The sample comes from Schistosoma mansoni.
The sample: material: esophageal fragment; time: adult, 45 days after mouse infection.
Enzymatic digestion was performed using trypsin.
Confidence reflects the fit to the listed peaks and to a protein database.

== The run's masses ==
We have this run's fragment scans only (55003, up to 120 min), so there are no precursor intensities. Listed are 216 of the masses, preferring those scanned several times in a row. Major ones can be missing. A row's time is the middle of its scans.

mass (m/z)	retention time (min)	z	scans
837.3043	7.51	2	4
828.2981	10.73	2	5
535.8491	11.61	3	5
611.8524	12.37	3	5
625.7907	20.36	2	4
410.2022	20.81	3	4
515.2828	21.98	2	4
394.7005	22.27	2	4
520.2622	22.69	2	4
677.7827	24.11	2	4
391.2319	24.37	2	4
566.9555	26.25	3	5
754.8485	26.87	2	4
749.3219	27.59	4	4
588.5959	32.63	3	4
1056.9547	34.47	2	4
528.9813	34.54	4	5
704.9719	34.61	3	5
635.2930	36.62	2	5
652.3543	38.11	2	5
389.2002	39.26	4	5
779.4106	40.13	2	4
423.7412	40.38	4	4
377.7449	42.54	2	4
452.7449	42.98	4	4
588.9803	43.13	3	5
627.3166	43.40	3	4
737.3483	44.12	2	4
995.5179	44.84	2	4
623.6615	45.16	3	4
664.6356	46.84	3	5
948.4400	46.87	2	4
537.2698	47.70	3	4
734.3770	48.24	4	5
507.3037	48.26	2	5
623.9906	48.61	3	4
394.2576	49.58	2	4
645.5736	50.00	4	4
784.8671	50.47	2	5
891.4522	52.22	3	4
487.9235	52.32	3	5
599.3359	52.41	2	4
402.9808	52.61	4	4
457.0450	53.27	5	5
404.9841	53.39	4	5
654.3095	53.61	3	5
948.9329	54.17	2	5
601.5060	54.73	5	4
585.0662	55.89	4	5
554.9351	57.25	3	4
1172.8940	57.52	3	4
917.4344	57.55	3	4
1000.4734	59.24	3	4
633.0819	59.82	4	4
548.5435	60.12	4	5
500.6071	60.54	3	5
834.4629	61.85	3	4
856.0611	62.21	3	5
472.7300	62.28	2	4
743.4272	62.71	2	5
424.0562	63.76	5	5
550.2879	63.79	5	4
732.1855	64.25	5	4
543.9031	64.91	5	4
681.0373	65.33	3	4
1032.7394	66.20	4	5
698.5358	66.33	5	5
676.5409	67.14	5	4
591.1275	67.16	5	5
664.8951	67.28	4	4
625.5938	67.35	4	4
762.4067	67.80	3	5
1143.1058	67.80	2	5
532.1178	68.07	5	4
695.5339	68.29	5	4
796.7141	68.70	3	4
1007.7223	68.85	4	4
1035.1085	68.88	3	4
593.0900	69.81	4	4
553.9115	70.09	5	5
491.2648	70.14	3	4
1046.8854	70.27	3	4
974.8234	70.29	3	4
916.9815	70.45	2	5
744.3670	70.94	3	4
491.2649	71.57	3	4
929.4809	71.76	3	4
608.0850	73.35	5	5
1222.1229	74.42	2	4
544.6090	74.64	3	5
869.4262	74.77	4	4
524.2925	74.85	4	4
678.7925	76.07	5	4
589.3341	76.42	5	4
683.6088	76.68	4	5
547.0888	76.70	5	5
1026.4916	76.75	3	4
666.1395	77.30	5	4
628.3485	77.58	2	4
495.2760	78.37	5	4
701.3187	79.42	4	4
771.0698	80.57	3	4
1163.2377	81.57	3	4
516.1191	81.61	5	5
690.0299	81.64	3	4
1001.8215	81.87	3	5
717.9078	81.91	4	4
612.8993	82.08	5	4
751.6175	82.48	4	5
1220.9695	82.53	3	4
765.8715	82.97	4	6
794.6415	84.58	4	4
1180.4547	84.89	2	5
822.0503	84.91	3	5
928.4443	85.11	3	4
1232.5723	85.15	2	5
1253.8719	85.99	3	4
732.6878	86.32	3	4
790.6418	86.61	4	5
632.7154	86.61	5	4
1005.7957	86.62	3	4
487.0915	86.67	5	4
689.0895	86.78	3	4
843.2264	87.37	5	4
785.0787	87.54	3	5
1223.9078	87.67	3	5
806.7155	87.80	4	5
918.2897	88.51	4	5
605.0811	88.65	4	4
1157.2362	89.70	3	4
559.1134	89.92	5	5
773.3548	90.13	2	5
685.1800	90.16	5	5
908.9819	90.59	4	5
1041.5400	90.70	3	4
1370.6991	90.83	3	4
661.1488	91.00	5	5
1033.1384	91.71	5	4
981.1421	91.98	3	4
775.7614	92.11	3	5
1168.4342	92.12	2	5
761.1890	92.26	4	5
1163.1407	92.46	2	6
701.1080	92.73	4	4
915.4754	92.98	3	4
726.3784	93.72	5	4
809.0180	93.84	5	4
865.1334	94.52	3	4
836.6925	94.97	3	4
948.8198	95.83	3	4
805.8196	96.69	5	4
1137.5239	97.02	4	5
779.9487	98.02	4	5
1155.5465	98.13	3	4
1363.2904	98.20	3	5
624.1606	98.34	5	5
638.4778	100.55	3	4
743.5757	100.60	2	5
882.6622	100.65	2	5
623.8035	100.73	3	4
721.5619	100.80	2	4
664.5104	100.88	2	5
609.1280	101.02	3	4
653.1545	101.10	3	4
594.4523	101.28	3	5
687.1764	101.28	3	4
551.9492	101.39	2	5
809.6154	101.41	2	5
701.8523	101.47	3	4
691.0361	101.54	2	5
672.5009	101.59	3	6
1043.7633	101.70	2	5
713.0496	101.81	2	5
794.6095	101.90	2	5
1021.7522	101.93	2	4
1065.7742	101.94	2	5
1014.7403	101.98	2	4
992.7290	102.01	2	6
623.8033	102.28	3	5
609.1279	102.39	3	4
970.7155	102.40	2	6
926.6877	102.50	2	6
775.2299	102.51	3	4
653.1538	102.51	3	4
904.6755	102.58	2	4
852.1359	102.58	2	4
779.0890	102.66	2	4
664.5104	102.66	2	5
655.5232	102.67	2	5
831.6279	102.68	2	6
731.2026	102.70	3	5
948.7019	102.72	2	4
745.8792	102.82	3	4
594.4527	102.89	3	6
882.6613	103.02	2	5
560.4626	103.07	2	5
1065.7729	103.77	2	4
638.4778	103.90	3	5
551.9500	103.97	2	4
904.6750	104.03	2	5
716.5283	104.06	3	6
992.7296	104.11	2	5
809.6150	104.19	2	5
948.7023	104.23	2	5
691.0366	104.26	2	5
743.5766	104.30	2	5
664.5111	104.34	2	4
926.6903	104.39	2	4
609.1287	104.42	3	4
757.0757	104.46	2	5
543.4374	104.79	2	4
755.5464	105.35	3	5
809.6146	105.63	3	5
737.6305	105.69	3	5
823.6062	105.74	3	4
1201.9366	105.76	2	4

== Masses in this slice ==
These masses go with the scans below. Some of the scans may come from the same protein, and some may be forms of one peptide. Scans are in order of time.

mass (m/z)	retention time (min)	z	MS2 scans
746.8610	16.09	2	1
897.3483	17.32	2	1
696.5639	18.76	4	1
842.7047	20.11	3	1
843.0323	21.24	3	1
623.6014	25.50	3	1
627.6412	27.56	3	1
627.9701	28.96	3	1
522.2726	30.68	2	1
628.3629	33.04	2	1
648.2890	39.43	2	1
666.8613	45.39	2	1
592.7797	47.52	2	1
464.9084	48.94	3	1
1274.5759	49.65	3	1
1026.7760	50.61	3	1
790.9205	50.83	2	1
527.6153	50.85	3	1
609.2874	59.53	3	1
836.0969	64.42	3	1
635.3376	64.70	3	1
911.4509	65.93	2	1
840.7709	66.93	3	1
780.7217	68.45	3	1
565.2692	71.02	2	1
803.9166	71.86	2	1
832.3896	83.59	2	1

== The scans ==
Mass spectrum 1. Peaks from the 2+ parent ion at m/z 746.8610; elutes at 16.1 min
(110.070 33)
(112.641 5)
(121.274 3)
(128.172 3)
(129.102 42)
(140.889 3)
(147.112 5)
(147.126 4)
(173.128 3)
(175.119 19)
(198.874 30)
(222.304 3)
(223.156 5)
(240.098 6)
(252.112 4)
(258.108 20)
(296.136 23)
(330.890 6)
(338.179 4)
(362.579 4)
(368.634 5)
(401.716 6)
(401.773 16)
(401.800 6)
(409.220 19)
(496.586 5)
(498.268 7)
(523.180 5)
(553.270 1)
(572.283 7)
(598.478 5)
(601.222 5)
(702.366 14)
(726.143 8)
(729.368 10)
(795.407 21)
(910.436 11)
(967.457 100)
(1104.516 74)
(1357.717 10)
Matched peaks:
175.119  y1 +R
553.270  y4 +QYS
795.407  y6 +KN
910.436  y7 +D
967.457  y8 +G
1104.516  y9 +H
258.108  b3-H2O
110.070  Imm-H
Candidate: STSIHGDKNQYSR 99%

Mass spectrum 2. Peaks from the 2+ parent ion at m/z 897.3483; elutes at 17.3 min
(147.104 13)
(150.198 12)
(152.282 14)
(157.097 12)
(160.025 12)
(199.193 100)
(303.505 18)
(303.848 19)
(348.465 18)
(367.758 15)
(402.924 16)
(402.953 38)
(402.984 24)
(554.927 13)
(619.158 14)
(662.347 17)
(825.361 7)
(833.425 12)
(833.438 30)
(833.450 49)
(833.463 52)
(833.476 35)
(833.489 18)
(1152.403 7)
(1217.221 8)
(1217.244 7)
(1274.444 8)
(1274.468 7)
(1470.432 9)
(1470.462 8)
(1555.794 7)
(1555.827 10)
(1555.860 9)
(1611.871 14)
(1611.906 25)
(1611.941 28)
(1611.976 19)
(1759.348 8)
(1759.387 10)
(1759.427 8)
Matched peaks: -
Candidate: no peptide assigned

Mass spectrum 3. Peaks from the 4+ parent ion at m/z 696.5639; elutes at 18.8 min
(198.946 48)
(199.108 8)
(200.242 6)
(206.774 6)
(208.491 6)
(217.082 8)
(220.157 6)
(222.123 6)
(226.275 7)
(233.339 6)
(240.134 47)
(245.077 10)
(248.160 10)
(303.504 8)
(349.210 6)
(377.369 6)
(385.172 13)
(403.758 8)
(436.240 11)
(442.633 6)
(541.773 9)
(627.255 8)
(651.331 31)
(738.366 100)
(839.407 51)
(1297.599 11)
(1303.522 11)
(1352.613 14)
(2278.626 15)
Matched peaks:
248.160  y2 +TK
349.210  y3 +T
436.240  y4 +S
651.331  y6 +TN
738.366  y7 +S
839.407  y8 +T
1352.613  y13
1303.522  b12
240.134  b2-H2O
199.108  int(PT)
217.082  int(TD)
245.077  int(DE)
385.172  int(PTAD)
Candidate: EKEAEEGTDNAEKPTADETSTNSTTK 90%

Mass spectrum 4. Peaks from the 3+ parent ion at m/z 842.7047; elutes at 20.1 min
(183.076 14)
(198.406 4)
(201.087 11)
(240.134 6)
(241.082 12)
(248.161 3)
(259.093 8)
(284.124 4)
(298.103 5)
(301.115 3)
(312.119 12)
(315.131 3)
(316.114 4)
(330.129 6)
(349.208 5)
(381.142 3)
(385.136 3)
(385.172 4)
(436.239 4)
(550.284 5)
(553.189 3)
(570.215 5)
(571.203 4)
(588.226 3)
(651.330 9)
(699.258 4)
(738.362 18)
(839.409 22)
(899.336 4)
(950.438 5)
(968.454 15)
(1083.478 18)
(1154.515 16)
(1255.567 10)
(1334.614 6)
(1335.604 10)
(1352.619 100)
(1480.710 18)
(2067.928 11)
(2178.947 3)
Against scan 3, this peptide measures about 257.13 Da lighter. Shared peaks include that scan's y2, y3, y4, y6, y7, y8 and y13.
Matched peaks:
248.161  y2 +TK
349.208  y3 +T
436.239  y4 +S
550.284  y5 +N
651.330  y6 +T
738.362  y7 +S
839.409  y8 +T
968.454  y9 +E
1083.478  y10 +D
1154.515  y11 +A
1255.567  y12 +T
1352.619  y13 +P
1480.710  y14 +K
2067.928  y20
201.087  b2 +EA
330.129  b3 +E
950.438  y9-H2O
1334.614  y13-H2O
2178.947  y21-H2O
183.076  b2-H2O
312.119  b3-H2O
899.336  b9-H2O
241.082  int(EE-H2O)
259.093  int(EE)
298.103  int(EEG-H2O)
301.115  int(DNA)
315.131  int(NAE)
316.114  int(EEG)
385.172  int(PTAD)
Candidate: EAEEGTDNAEKPTADETSTNSTTK 99%

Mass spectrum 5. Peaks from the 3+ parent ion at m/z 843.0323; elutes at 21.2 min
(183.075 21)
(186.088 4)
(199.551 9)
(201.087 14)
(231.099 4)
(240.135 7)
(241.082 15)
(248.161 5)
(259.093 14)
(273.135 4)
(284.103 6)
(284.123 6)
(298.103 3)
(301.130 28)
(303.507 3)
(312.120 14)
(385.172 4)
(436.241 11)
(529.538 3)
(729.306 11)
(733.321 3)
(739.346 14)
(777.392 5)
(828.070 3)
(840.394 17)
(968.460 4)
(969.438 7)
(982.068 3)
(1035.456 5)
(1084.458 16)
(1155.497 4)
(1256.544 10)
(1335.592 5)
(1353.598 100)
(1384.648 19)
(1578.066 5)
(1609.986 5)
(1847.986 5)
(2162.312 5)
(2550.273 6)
Relative to scan 4, the neutral mass is about 0.98 Da heavier. Shared peaks include scan 4's b2, y2 and y4. Shifted by that mass: scan 4's y7 to 739.346, y8 to 840.394, y9 to 969.438, y10 to 1084.458, y11 to 1155.497.
Matched peaks:
248.161  y2 +TK
436.241  y4 +ST
739.346  y7 +STN[Deamidated]
840.394  y8 +T
969.438  y9 +E
1084.458  y10 +D
1155.497  y11 +A
1256.544  y12 +T
1353.598  y13 +P
733.321  y21 3+
201.087  b2 +EA
1335.592  y13-H2O
183.075  b2-H2O
312.120  b3-H2O
186.088  int(NA)
231.099  int(ET)
241.082  int(EE-H2O)
259.093  int(EE)
385.172  int(PTAD)
Candidate: EAEEGTDNAEKPTADETSTN[Deamidated]STTK 85%

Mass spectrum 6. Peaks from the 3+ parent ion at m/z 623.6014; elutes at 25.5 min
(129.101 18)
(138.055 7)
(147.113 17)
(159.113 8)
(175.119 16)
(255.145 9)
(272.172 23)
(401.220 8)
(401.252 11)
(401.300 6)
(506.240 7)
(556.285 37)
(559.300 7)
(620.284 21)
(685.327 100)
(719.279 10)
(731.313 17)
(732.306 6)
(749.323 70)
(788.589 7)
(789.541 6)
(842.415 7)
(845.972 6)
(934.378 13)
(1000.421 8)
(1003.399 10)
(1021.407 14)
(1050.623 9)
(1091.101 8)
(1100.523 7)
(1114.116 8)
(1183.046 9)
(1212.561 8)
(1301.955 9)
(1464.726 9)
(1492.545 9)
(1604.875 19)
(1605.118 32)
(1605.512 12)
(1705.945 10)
Matched peaks: -
Candidate: unknown

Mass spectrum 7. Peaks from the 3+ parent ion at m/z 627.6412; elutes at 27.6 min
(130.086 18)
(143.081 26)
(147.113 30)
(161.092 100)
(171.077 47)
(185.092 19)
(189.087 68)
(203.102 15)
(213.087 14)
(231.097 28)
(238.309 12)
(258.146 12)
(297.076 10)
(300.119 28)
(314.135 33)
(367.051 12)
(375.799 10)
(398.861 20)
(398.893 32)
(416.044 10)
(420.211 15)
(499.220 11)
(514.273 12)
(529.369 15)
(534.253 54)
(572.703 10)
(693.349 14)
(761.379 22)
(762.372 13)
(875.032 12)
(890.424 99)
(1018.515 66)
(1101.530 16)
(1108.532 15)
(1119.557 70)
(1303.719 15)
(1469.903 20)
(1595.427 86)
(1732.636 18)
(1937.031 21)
Matched peaks:
147.113  y1 +K
420.211  y4 +GSE
534.253  y5 +N
761.379  y7 +NI
890.424  y8 +E
1018.515  y9 +K
1119.557  y10 +T
189.087  b2 +TS
130.086  y1-NH3
258.146  y2-H2O
171.077  b2-H2O
300.119  b3-H2O
161.092  a2
185.092  int(TT-H2O)
203.102  int(TT)
213.087  int(ET-H2O)
231.097  int(ET)
Candidate: TSETTELTKENINGSEK 99%

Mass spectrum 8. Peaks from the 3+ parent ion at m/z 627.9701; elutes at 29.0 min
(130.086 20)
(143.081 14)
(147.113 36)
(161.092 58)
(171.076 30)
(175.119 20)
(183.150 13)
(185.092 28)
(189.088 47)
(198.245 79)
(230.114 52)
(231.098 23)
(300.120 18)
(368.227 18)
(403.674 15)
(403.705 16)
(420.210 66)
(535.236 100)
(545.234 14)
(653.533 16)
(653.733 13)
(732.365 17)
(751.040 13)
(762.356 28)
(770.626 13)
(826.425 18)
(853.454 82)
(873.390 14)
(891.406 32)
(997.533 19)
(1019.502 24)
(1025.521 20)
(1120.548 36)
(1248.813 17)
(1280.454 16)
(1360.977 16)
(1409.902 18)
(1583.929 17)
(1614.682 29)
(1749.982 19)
Relative to scan 7, the neutral mass is about 0.99 Da heavier. The peaks in common include that scan's b2, y1 and y4. Shifted by that mass: that scan's y5 to 535.236, y8 to 891.406, y9 to 1019.502.
Matched peaks:
147.113  y1 +K
420.210  y4 +GSE
535.236  y5 +N[Deamidated]
891.406  y8 +ENI
1019.502  y9 +K
732.365  y13 2+
189.088  b2 +TS
762.356  b7
1120.548  b10 +TKE
130.086  y1-NH3
873.390  y8-H2O
171.076  b2-H2O
300.120  b3-H2O
161.092  a2
231.098  int(ET)
Candidate: TSETTELTKENIN[Deamidated]GSEK 99%

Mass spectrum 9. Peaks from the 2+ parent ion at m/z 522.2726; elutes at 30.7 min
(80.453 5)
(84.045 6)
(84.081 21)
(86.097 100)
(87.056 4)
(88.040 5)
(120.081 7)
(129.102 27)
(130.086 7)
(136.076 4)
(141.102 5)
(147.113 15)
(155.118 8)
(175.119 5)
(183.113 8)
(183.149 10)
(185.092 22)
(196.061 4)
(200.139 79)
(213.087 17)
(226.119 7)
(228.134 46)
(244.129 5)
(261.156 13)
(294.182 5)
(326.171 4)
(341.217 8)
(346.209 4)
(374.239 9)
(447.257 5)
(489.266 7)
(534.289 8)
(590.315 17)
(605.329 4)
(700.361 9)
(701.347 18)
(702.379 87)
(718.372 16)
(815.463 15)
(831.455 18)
Matched peaks:
147.113  y1 +K
261.156  y2 +N
374.239  y3 +I
489.266  y4 +D
590.315  y5 +T
718.372  y6 +Q
831.455  y7 +I
213.087  b2 +DP
326.171  b3 +I
129.102  y1-H2O
130.086  y1-NH3
244.129  y2-NH3
700.361  y6-H2O
701.347  y6-NH3
88.040  a1
185.092  a2
200.139  int(IN-CO)
228.134  int(IN)
84.045  Imm-Q-NH3
84.081  Imm-K-NH3
86.097  Imm-L/I
87.056  Imm-N
Candidate: DPIQTDINK 99%

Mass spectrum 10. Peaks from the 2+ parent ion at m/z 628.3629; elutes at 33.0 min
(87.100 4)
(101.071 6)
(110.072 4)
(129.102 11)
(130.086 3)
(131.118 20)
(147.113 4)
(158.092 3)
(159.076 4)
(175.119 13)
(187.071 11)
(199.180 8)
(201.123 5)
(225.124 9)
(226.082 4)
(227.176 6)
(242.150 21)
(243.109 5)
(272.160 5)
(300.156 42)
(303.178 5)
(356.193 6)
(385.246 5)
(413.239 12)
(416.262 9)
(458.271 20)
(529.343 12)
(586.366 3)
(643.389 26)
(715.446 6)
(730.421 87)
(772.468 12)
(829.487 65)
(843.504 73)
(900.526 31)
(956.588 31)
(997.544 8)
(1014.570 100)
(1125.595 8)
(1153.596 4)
Matched peaks:
175.119  y1 +R
303.178  y2 +Q
416.262  y3 +I
529.343  y4 +I
715.446  y6 +SV
772.468  y7 +G
829.487  y8 +G
900.526  y9 +A
1014.570  y10 +N
242.150  b2 +IQ
356.193  b3 +N
158.092  y1-NH3
997.544  y10-NH3
1125.595  y11-NH3
225.124  b2-NH3
199.180  int(II-CO)
227.176  int(II)
243.109  int(QN)
101.071  Imm-Q
Candidate: IQNAGGSVIIQR 99%
Probable co-eluting peptide: GEILLSGKPVSR, 2+, precursor 628.37. Ions: b2 187.071, b3 300.156, b4 413.239, y4 458.271, y5 586.366, y6 643.389, y7 730.421, y8 843.504, y9 956.588

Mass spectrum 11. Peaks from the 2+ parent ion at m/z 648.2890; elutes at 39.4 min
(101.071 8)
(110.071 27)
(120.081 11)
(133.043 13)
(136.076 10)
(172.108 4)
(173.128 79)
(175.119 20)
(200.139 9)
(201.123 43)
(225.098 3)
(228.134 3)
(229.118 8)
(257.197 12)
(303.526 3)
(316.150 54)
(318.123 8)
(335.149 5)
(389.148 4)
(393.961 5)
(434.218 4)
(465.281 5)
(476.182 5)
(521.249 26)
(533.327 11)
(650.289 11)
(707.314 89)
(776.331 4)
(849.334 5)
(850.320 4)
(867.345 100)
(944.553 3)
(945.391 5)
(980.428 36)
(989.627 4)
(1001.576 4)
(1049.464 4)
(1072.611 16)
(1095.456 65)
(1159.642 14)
Matched peaks:
175.119  y1 +R
335.149  y2 +C[Carbamidomethyl]
434.218  y3 +V
521.249  y4 +S
650.289  y5 +E
707.314  y6 +G
867.345  y7 +C[Carbamidomethyl]
980.428  y8 +L
1095.456  y9 +D
201.123  b2 +SL
316.150  b3 +D
318.123  y2-NH3
849.334  y7-H2O
850.320  y7-NH3
173.128  a2
229.118  int(LD)
389.148  int(DLC[Carbamidomethyl])
476.182  int(ESVC[Carbamidomethyl])
133.043  Imm-C(cam)
Candidate: SLDLC[Carbamidomethyl]GESVC[Carbamidomethyl]R 99%
Probable co-eluting peptide: HSAGYVLSPPLR, 2+, precursor 648.86. Ions: b2 225.098, y8 944.553, y9 1001.576, y10 1072.611, y11 1159.642

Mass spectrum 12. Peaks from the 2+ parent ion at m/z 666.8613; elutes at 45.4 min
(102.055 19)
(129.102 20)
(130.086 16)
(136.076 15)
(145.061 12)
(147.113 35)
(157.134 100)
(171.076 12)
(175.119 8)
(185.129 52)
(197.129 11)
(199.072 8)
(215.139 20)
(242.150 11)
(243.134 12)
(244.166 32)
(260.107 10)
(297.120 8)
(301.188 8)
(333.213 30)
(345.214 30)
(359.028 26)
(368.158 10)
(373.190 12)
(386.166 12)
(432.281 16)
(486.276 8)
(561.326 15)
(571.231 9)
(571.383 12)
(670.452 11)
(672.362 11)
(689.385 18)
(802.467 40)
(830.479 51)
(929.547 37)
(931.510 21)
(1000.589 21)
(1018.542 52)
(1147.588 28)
Matched peaks:
147.113  y1 +K
244.166  y2 +P
345.214  y3 +T
571.383  y5 +LI
670.452  y6 +V
830.479  y7 +C[Carbamidomethyl]
929.547  y8 +V
1000.589  y9 +A
145.061  b2 +SG
129.102  y1-H2O
130.086  y1-NH3
386.166  b5-H2O
373.190  int(C[Carbamidomethyl]VL)
486.276  int(C[Carbamidomethyl]VLI)
Candidate: SGSTAVC[Carbamidomethyl]VLITPK 99%

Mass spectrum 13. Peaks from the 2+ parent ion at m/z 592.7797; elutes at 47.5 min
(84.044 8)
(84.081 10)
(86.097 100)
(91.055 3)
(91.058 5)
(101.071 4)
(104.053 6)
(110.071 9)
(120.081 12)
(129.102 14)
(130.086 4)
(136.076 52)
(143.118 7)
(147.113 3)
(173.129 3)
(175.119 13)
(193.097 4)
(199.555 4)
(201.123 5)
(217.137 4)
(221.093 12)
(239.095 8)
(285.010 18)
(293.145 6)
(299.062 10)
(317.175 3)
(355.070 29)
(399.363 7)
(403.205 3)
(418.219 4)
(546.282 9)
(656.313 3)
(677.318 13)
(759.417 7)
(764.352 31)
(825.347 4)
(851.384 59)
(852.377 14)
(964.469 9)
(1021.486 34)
Matched peaks:
175.119  y1 +R
418.219  y3 +GW
546.282  y4 +Q
677.318  y5 +M
764.352  y6 +S
851.384  y7 +S
964.469  y8 +I
1021.486  y9 +G
221.093  b2 +YG
193.097  a2
173.129  int(IS-CO)
201.123  int(IS)
84.044  Imm-Q-NH3
86.097  Imm-L/I
101.071  Imm-Q
104.053  Imm-M
136.076  Imm-Y
Candidate: YGISSMQGWR 99%

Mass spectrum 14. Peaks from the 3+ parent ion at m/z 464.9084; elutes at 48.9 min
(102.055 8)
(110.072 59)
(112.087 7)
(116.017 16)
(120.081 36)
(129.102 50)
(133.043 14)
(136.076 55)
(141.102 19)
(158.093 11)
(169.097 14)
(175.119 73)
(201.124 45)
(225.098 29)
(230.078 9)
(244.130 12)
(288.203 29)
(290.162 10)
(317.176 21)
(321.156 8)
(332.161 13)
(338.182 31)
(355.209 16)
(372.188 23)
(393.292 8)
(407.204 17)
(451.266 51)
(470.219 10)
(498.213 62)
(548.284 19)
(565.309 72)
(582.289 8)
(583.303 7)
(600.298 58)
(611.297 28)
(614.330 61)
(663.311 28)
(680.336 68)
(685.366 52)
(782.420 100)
Matched peaks:
175.119  y1 +R
288.203  y2 +L
451.266  y3 +Y
565.309  y4 +N
680.336  y5 +D
600.298  b6
158.093  y1-NH3
548.284  y4-NH3
663.311  y5-NH3
332.161  y5-NH3 2+
582.289  b6-H2O
201.124  a2
230.078  int(DN)
244.130  int(KD)
372.188  int(KDGA)
112.087  Imm-R-NH3
136.076  Imm-Y
Candidate: DLKDGALDNYLR 99%
Probable co-eluting peptide: HSIC[Carbamidomethyl]IPAYLYR, 3+, precursor 464.91. Ions: b2 225.098, b3 338.182, b4 498.213, b5 611.297, y4 614.330, y5 685.366, y6 782.420

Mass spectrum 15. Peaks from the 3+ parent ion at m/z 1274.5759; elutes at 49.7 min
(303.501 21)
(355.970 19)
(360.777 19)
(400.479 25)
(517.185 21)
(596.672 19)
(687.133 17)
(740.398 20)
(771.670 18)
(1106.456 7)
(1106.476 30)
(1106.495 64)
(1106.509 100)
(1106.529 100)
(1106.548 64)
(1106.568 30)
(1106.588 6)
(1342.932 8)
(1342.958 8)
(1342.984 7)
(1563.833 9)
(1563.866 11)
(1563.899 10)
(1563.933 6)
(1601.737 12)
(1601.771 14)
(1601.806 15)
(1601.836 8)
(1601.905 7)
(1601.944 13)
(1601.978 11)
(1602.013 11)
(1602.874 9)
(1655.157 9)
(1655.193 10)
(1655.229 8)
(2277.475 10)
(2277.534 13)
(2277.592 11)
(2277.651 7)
Matched peaks: -
Candidate: unassigned

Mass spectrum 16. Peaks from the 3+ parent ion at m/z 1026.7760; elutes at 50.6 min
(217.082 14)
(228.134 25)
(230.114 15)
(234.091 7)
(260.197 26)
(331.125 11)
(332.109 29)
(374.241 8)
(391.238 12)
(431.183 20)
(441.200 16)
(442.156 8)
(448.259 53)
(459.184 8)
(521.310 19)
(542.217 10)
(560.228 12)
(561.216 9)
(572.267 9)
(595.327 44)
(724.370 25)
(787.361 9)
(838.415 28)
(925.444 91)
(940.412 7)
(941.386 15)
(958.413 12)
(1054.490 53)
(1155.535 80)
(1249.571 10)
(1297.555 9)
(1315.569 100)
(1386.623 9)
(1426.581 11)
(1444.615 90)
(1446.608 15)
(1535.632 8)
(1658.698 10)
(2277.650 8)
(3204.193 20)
Matched peaks:
260.197  y2 +IK
391.238  y3 +M
448.259  y4 +G
595.327  y5 +F
724.370  y6 +E
838.415  y7 +N
925.444  y8 +S
1054.490  y9 +E
1155.535  y10 +T
1315.569  y11 +C[Carbamidomethyl]
1444.615  y12 +E
1658.698  y14 +DV
228.134  b2 +IN
572.267  b5 +TDQ
787.361  b7 +TN
1535.632  b14
1297.555  y11-H2O
958.413  b9-NH3
217.082  int(TD)
230.114  int(QT)
331.125  int(NTD)
332.109  int(SED)
459.184  int(NTDQ)
Candidate: INTDQTNSTTQSEDVEC[Carbamidomethyl]TESNEFGMIK 99%

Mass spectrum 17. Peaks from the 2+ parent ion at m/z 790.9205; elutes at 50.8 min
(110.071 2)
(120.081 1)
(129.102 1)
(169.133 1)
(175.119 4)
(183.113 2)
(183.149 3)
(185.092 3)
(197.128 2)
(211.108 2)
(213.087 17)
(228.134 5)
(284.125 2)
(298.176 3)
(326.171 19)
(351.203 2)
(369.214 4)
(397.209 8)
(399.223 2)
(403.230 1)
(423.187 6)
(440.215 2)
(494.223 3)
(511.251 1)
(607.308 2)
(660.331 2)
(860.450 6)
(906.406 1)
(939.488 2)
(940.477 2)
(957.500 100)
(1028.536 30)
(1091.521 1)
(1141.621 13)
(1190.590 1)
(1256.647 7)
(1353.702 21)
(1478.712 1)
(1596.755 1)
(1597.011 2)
Matched peaks:
175.119  y1 +R
403.230  y3 +VE
660.331  y5 +QE
860.450  y7 +SL
957.500  y8 +P
1028.536  y9 +A
1141.621  y10 +L
1256.647  y11 +D
1353.702  y12 +P
228.134  b2 +IN
440.215  b4 +PD
939.488  y8-H2O
940.477  y8-NH3
211.108  b2-NH3
423.187  b4-NH3
607.308  b6-NH3
185.092  int(PS)
213.087  int(PD)
298.176  int(PSL)
326.171  int(PDL)
369.214  int(LAPS)
397.209  int(PDLA)
Candidate: INPDLAPSLQEVER 99%

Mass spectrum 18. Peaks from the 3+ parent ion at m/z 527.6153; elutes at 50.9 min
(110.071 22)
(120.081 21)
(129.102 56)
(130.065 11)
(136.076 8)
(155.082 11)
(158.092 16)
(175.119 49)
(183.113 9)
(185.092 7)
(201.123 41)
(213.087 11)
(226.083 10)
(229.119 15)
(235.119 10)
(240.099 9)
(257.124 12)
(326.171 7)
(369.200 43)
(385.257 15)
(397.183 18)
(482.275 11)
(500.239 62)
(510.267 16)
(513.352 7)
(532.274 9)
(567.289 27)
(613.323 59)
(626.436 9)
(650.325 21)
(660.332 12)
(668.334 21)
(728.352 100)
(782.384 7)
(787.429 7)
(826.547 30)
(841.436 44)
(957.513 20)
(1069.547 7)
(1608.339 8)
The same neutral mass as scan 17, at another charge and at about the same time. Shared peaks include scan 17's y1, y5 and y8.
Matched peaks:
175.119  y1 +R
532.274  y4 +EVE
660.332  y5 +Q
957.513  y8 +PSL
158.092  y1-NH3
Candidate: INPDLAPSLQEVER 90%

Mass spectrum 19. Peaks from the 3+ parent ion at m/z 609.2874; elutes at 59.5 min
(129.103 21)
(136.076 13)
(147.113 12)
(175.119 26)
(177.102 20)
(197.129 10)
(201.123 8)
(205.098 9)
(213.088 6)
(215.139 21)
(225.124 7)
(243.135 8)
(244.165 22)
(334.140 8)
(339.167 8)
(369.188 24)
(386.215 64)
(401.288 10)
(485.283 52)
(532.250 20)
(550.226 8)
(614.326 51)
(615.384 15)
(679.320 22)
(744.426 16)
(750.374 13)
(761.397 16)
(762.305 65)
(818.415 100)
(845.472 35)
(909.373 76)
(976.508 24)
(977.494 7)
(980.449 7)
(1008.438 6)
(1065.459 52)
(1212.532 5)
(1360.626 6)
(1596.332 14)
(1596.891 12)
Matched peaks:
175.119  y1 +R
386.215  y3 +PN
485.283  y4 +V
614.326  y5 +E
761.397  y6 +F
818.415  y7 +G
550.226  b4
762.305  b6 +PD
909.373  b7 +F
1008.438  b8 +V
1065.459  b9 +G
1212.532  b10 +F
369.188  y3-NH3
980.449  a8
177.102  int(GF-CO)
197.129  int(VP)
205.098  int(GF)
213.088  int(PD)
334.140  int(GFE)
532.250  int(DYRP)
136.076  Imm-Y
Candidate: N[Deamidated]DYRPDFVGFEVPNR 98%

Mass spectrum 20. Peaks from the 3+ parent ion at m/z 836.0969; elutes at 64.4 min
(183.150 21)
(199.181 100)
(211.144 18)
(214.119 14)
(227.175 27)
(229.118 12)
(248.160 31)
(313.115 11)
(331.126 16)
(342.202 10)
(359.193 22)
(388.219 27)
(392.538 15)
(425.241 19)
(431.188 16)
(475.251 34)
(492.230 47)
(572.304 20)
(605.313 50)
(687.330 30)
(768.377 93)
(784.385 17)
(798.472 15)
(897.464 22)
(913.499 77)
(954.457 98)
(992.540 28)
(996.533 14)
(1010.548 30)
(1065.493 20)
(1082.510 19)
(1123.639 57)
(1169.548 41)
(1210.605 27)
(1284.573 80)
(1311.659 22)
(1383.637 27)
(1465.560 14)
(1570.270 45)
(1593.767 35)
Matched peaks:
248.160  y2 +TK
492.230  y4 +DE
605.313  y5 +L
768.377  y6 +Y
954.457  y7 +W
1082.510  y8 +Q
1169.548  y9 +S
1284.573  y10 +D
1383.637  y11 +V
1593.767  y13 +PL
227.175  b2 +LI
342.202  b3 +D
798.472  b7
913.499  b8 +D
1010.548  b9 +P
1123.639  b10 +L
359.193  y3-H2O
1065.493  y8-NH3
992.540  b9-H2O
199.181  a2
183.150  int(PL-CO)
211.144  int(PL)
229.118  int(ID)
313.115  int(DSQ-H2O)
331.126  int(DSQ)
425.241  int(DPLV)
Candidate: LIDSQKIDPLVDSQWYLDETK 99%
Probable co-eluting peptide: AAAFTSMYQLISPSGK, 2+, precursor 836.42. Ions: b3 214.119, y4 388.219, y5 475.251, y11 1210.605, y12 1311.659

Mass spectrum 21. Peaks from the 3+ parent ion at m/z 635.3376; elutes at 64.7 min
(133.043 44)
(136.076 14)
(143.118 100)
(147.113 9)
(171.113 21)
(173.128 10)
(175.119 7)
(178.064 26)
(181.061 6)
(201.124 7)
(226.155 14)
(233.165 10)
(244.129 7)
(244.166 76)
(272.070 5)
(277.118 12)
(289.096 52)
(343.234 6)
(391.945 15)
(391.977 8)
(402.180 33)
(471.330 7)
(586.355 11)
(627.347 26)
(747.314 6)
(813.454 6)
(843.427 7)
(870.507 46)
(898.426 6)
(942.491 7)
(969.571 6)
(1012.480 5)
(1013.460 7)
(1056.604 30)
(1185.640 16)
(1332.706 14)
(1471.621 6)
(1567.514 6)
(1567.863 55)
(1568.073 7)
Matched peaks:
147.113  y1 +K
244.166  y2 +P
343.234  y3 +V
471.330  y4 +K
586.355  y5 +D
870.507  y8 +GNL
969.571  y9 +V
1056.604  y10 +S
1185.640  y11 +E
1332.706  y12 +F
171.113  b2 +GI
226.155  y2-H2O
143.118  a2
244.129  int(DK)
277.118  int(FE)
289.096  int(C[Carbamidomethyl]Q)
402.180  int(IC[Carbamidomethyl]Q)
133.043  Imm-C(cam)
Candidate: GIC[Carbamidomethyl]QLFESVGNLDKVPK 99%

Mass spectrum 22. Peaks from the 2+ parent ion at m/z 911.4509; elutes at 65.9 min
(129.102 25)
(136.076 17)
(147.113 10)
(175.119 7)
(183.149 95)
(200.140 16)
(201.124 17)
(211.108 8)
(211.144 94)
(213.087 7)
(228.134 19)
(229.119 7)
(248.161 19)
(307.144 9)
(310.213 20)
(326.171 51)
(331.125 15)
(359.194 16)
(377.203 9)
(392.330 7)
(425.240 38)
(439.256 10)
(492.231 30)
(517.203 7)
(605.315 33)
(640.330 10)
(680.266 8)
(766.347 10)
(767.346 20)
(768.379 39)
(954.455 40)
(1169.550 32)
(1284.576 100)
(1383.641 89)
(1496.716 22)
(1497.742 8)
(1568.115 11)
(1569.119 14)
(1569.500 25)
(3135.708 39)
Against scan 20, this peptide measures about 684.38 Da lighter. Recurring here: that scan's y2, y4, y5, y6, y7, y9, y10 and y11. Moved by the same mass: that scan's b8 to 229.119 (b2 here), b9 to 326.171 (b3 here), b10 to 439.256 (b4 here).
Matched peaks:
147.113  y1 +K
248.161  y2 +T
377.203  y3 +E
492.231  y4 +D
605.315  y5 +L
768.379  y6 +Y
954.455  y7 +W
1169.550  y9 +SQ
1284.576  y10 +D
1383.641  y11 +V
1496.716  y12 +L
229.119  b2 +ID
326.171  b3 +P
439.256  b4 +L
129.102  y1-H2O
359.194  y3-H2O
211.108  b2-H2O
201.124  a2
183.149  int(PL-CO)
211.144  int(PL)
213.087  int(DP)
310.213  int(PLV)
331.125  int(DSQ)
425.240  int(DPLV)
517.203  int(DSQW)
640.330  int(PLVDSQ)
136.076  Imm-Y
Candidate: IDPLVDSQWYLDETK 99%

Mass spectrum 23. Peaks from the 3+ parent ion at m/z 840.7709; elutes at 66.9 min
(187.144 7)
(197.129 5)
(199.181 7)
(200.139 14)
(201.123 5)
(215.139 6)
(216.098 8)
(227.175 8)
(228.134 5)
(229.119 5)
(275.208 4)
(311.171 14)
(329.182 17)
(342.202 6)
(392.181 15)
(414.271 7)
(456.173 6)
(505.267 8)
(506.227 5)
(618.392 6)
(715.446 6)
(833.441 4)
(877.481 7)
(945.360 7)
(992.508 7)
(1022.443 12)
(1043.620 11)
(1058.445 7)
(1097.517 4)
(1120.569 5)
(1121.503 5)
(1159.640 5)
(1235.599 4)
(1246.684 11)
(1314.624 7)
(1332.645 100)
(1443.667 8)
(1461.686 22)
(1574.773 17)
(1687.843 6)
Matched peaks:
275.208  y2 +KK
877.481  y7
992.508  y8 +D
1120.569  y9 +Q
1235.599  y10 +D
1332.645  y11 +P
1461.686  y12 +E
1574.773  y13 +L
1687.843  y14 +L
215.139  b2 +LT
329.182  b3 +N
833.441  b7
1314.624  y11-H2O
1443.667  y12-H2O
197.129  b2-H2O
311.171  b3-H2O
187.144  a2
199.181  int(IL-CO)
200.139  int(NI-CO)
201.123  int(VT)
216.098  int(TN)
227.175  int(IL)
228.134  int(NI)
229.119  int(DI)
342.202  int(DIL)
392.181  int(IYD)
456.173  int(PDQD)
505.267  int(IYDI)
506.227  int(NIYD)
Candidate: LTNIYDILLEPDQDC[Carbamidomethyl]VTEIKK 99%

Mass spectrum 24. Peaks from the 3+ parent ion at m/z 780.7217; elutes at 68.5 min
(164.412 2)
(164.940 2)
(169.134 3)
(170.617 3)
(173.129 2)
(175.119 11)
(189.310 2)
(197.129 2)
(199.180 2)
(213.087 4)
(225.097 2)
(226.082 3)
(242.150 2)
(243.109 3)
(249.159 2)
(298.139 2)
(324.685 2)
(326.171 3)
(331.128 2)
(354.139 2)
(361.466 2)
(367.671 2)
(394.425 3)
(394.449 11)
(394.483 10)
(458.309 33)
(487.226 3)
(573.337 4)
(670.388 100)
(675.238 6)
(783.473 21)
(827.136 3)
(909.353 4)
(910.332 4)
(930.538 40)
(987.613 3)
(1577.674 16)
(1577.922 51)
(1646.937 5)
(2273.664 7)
Matched peaks: -
Candidate: unassigned

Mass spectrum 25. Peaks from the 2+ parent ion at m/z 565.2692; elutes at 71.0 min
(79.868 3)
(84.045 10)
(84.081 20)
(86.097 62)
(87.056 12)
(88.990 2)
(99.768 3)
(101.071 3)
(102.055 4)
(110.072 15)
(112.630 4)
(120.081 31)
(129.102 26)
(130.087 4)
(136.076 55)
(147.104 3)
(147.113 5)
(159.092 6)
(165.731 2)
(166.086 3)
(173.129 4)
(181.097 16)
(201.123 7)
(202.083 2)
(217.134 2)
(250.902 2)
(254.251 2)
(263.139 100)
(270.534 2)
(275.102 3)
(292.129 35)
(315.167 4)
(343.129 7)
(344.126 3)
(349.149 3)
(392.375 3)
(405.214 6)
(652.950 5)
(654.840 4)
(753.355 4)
Matched peaks:
166.086  y1 +F
263.139  y2 +P
292.129  b2 +YQ
405.214  b3 +L
753.355  b6 +SNF
275.102  b2-NH3
173.129  int(LS-CO)
201.123  int(LS)
202.083  int(SN)
315.167  int(LSN)
349.149  int(SNF)
84.045  Imm-Q-NH3
86.097  Imm-L/I
87.056  Imm-N
101.071  Imm-Q
120.081  Imm-F
136.076  Imm-Y
Candidate: YQLSNFNPF 98%

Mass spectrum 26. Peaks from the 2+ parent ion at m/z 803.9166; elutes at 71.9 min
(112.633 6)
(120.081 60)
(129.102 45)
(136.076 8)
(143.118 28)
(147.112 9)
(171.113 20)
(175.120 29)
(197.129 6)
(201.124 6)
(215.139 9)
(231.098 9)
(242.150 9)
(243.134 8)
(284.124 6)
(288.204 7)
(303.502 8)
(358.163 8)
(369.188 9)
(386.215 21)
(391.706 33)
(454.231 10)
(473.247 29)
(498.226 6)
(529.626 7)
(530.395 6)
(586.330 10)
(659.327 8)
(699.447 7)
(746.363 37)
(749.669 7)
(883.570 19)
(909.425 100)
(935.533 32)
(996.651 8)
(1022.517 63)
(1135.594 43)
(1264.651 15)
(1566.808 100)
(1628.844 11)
Matched peaks:
175.120  y1 +R
386.215  y3 +PN
473.247  y4 +S
586.330  y5 +L
746.363  y6 +C[Carbamidomethyl]
909.425  y7 +Y
1022.517  y8 +L
1135.594  y9 +I
171.113  b2 +GL
242.150  b3 +A
369.188  y3-NH3
454.231  b5-H2O
143.118  a2
201.124  int(LS)
215.139  int(EI-CO)
231.098  int(TE)
243.134  int(EI)
136.076  Imm-Y
Candidate: GLATEILYC[Carbamidomethyl]LSPNR 99%

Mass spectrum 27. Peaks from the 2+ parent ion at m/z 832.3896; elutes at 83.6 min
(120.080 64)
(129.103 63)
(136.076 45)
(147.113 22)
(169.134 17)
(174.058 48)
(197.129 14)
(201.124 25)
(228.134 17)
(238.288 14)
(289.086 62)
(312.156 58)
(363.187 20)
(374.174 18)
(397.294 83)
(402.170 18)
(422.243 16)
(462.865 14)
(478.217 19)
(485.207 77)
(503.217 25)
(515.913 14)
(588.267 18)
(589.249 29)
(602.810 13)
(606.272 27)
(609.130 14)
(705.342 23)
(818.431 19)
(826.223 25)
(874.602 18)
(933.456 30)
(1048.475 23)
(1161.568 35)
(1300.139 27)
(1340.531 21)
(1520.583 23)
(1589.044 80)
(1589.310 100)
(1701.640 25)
Matched peaks:
147.113  y1 +K
363.187  y3 +SE
478.217  y4 +D
606.272  y5 +Q
705.342  y6 +V
818.431  y7 +L
933.456  y8 +D
1048.475  y9 +D
1161.568  y10 +L
174.058  b1 +[Acetyl]-M
289.086  b2 +D
402.170  b3 +L
503.217  b4 +T
129.103  y1-H2O
588.267  y5-H2O
589.249  y5-NH3
485.207  b4-H2O
374.174  a3
Candidate: [Acetyl]-MDLTLDDLVQDSEK 99%

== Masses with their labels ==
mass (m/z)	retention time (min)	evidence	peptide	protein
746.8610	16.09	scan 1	STSIHGDKNQYSR	RNA helicase (A0A3Q0KQD4)
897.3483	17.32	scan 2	unlabelled	-
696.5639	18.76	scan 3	EKEAEEGTDNAEKPTADETSTNSTTK	PKS_ER domain-containing protein (A0A5K4F542)
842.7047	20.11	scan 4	EAEEGTDNAEKPTADETSTNSTTK	PKS_ER domain-containing protein (A0A5K4F542)
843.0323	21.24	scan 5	EAEEGTDNAEKPTADETSTN[Deamidated]STTK	PKS_ER domain-containing protein (A0A5K4F542)
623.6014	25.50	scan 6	unlabelled	-
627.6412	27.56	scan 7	TSETTELTKENINGSEK	PKS_ER domain-containing protein (A0A5K4F542)
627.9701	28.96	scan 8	TSETTELTKENIN[Deamidated]GSEK	PKS_ER domain-containing protein (A0A5K4F542)
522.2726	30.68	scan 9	DPIQTDINK	PKS_ER domain-containing protein (A0A5K4F542)
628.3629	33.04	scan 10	IQNAGGSVIIQR	PPM-type phosphatase domain-containing protein (G4VC21)
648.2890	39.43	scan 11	SLDLC[Carbamidomethyl]GESVC[Carbamidomethyl]R	RNA helicase (A0A3Q0KQD4)
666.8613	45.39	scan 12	SGSTAVC[Carbamidomethyl]VLITPK	PPM-type phosphatase domain-containing protein (G4VC21)
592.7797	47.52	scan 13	YGISSMQGWR	PPM-type phosphatase domain-containing protein (G4VC21)
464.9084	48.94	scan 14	DLKDGALDNYLR	Putative hiv-1 rev binding protein, hrbl (G4V8H9)
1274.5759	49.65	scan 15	unlabelled	-
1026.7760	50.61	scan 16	INTDQTNSTTQSEDVEC[Carbamidomethyl]TESNEFGMIK	PKS_ER domain-containing protein (A0A5K4F542)
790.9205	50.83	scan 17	INPDLAPSLQEVER	PPM-type phosphatase domain-containing protein (G4VC21)
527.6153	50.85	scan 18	INPDLAPSLQEVER	PPM-type phosphatase domain-containing protein (G4VC21)
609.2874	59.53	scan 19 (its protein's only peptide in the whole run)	N[Deamidated]DYRPDFVGFEVPNR	Hypoxanthine phosphoribosyltransferase (A0A3Q0KJY0) (rests on one peptide)
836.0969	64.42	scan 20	LIDSQKIDPLVDSQWYLDETK	PKS_ER domain-containing protein (A0A5K4F542)
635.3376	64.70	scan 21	GIC[Carbamidomethyl]QLFESVGNLDKVPK	RNA helicase (A0A3Q0KQD4)
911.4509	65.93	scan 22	IDPLVDSQWYLDETK	PKS_ER domain-containing protein (A0A5K4F542)
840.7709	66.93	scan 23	LTNIYDILLEPDQDC[Carbamidomethyl]VTEIKK	PKS_ER domain-containing protein (A0A5K4F542)
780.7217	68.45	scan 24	unlabelled	-
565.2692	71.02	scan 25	YQLSNFNPF	Putative hiv-1 rev binding protein, hrbl (G4V8H9)
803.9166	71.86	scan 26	GLATEILYC[Carbamidomethyl]LSPNR	EKC/KEOPS complex subunit CGI121 (A0A5K4F1A2)
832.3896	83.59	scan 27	[Acetyl]-MDLTLDDLVQDSEK	Nuclear pore protein (G4VTQ5)

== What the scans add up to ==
- Scans 1, 11 and 21: 3 peptides of RNA helicase (A0A3Q0KQD4). These scans cover residues 427-437, 462-474 and 556-572 of its 625 residues.
- Scans 3, 4, 5, 7, 8, 9, 16, 20, 22 and 23: 8 peptides of PKS_ER domain-containing protein (A0A5K4F542). These scans cover residues 1664-1680, 1794-1820, 1950-1970, 2055-2063, 2075-2095 and 2118-2143 of its 2143 residues.
- Scans 10, 12, 13, 17 and 18: 4 peptides of PPM-type phosphatase domain-containing protein (G4VC21). These scans cover residues 24-33, 88-101, 127-139 and 177-188 of its 378 residues.
- Scans 14 and 25: 2 peptides of Putative hiv-1 rev binding protein, hrbl (G4V8H9). These scans cover residues 96-107 and 498-506 of its 506 residues.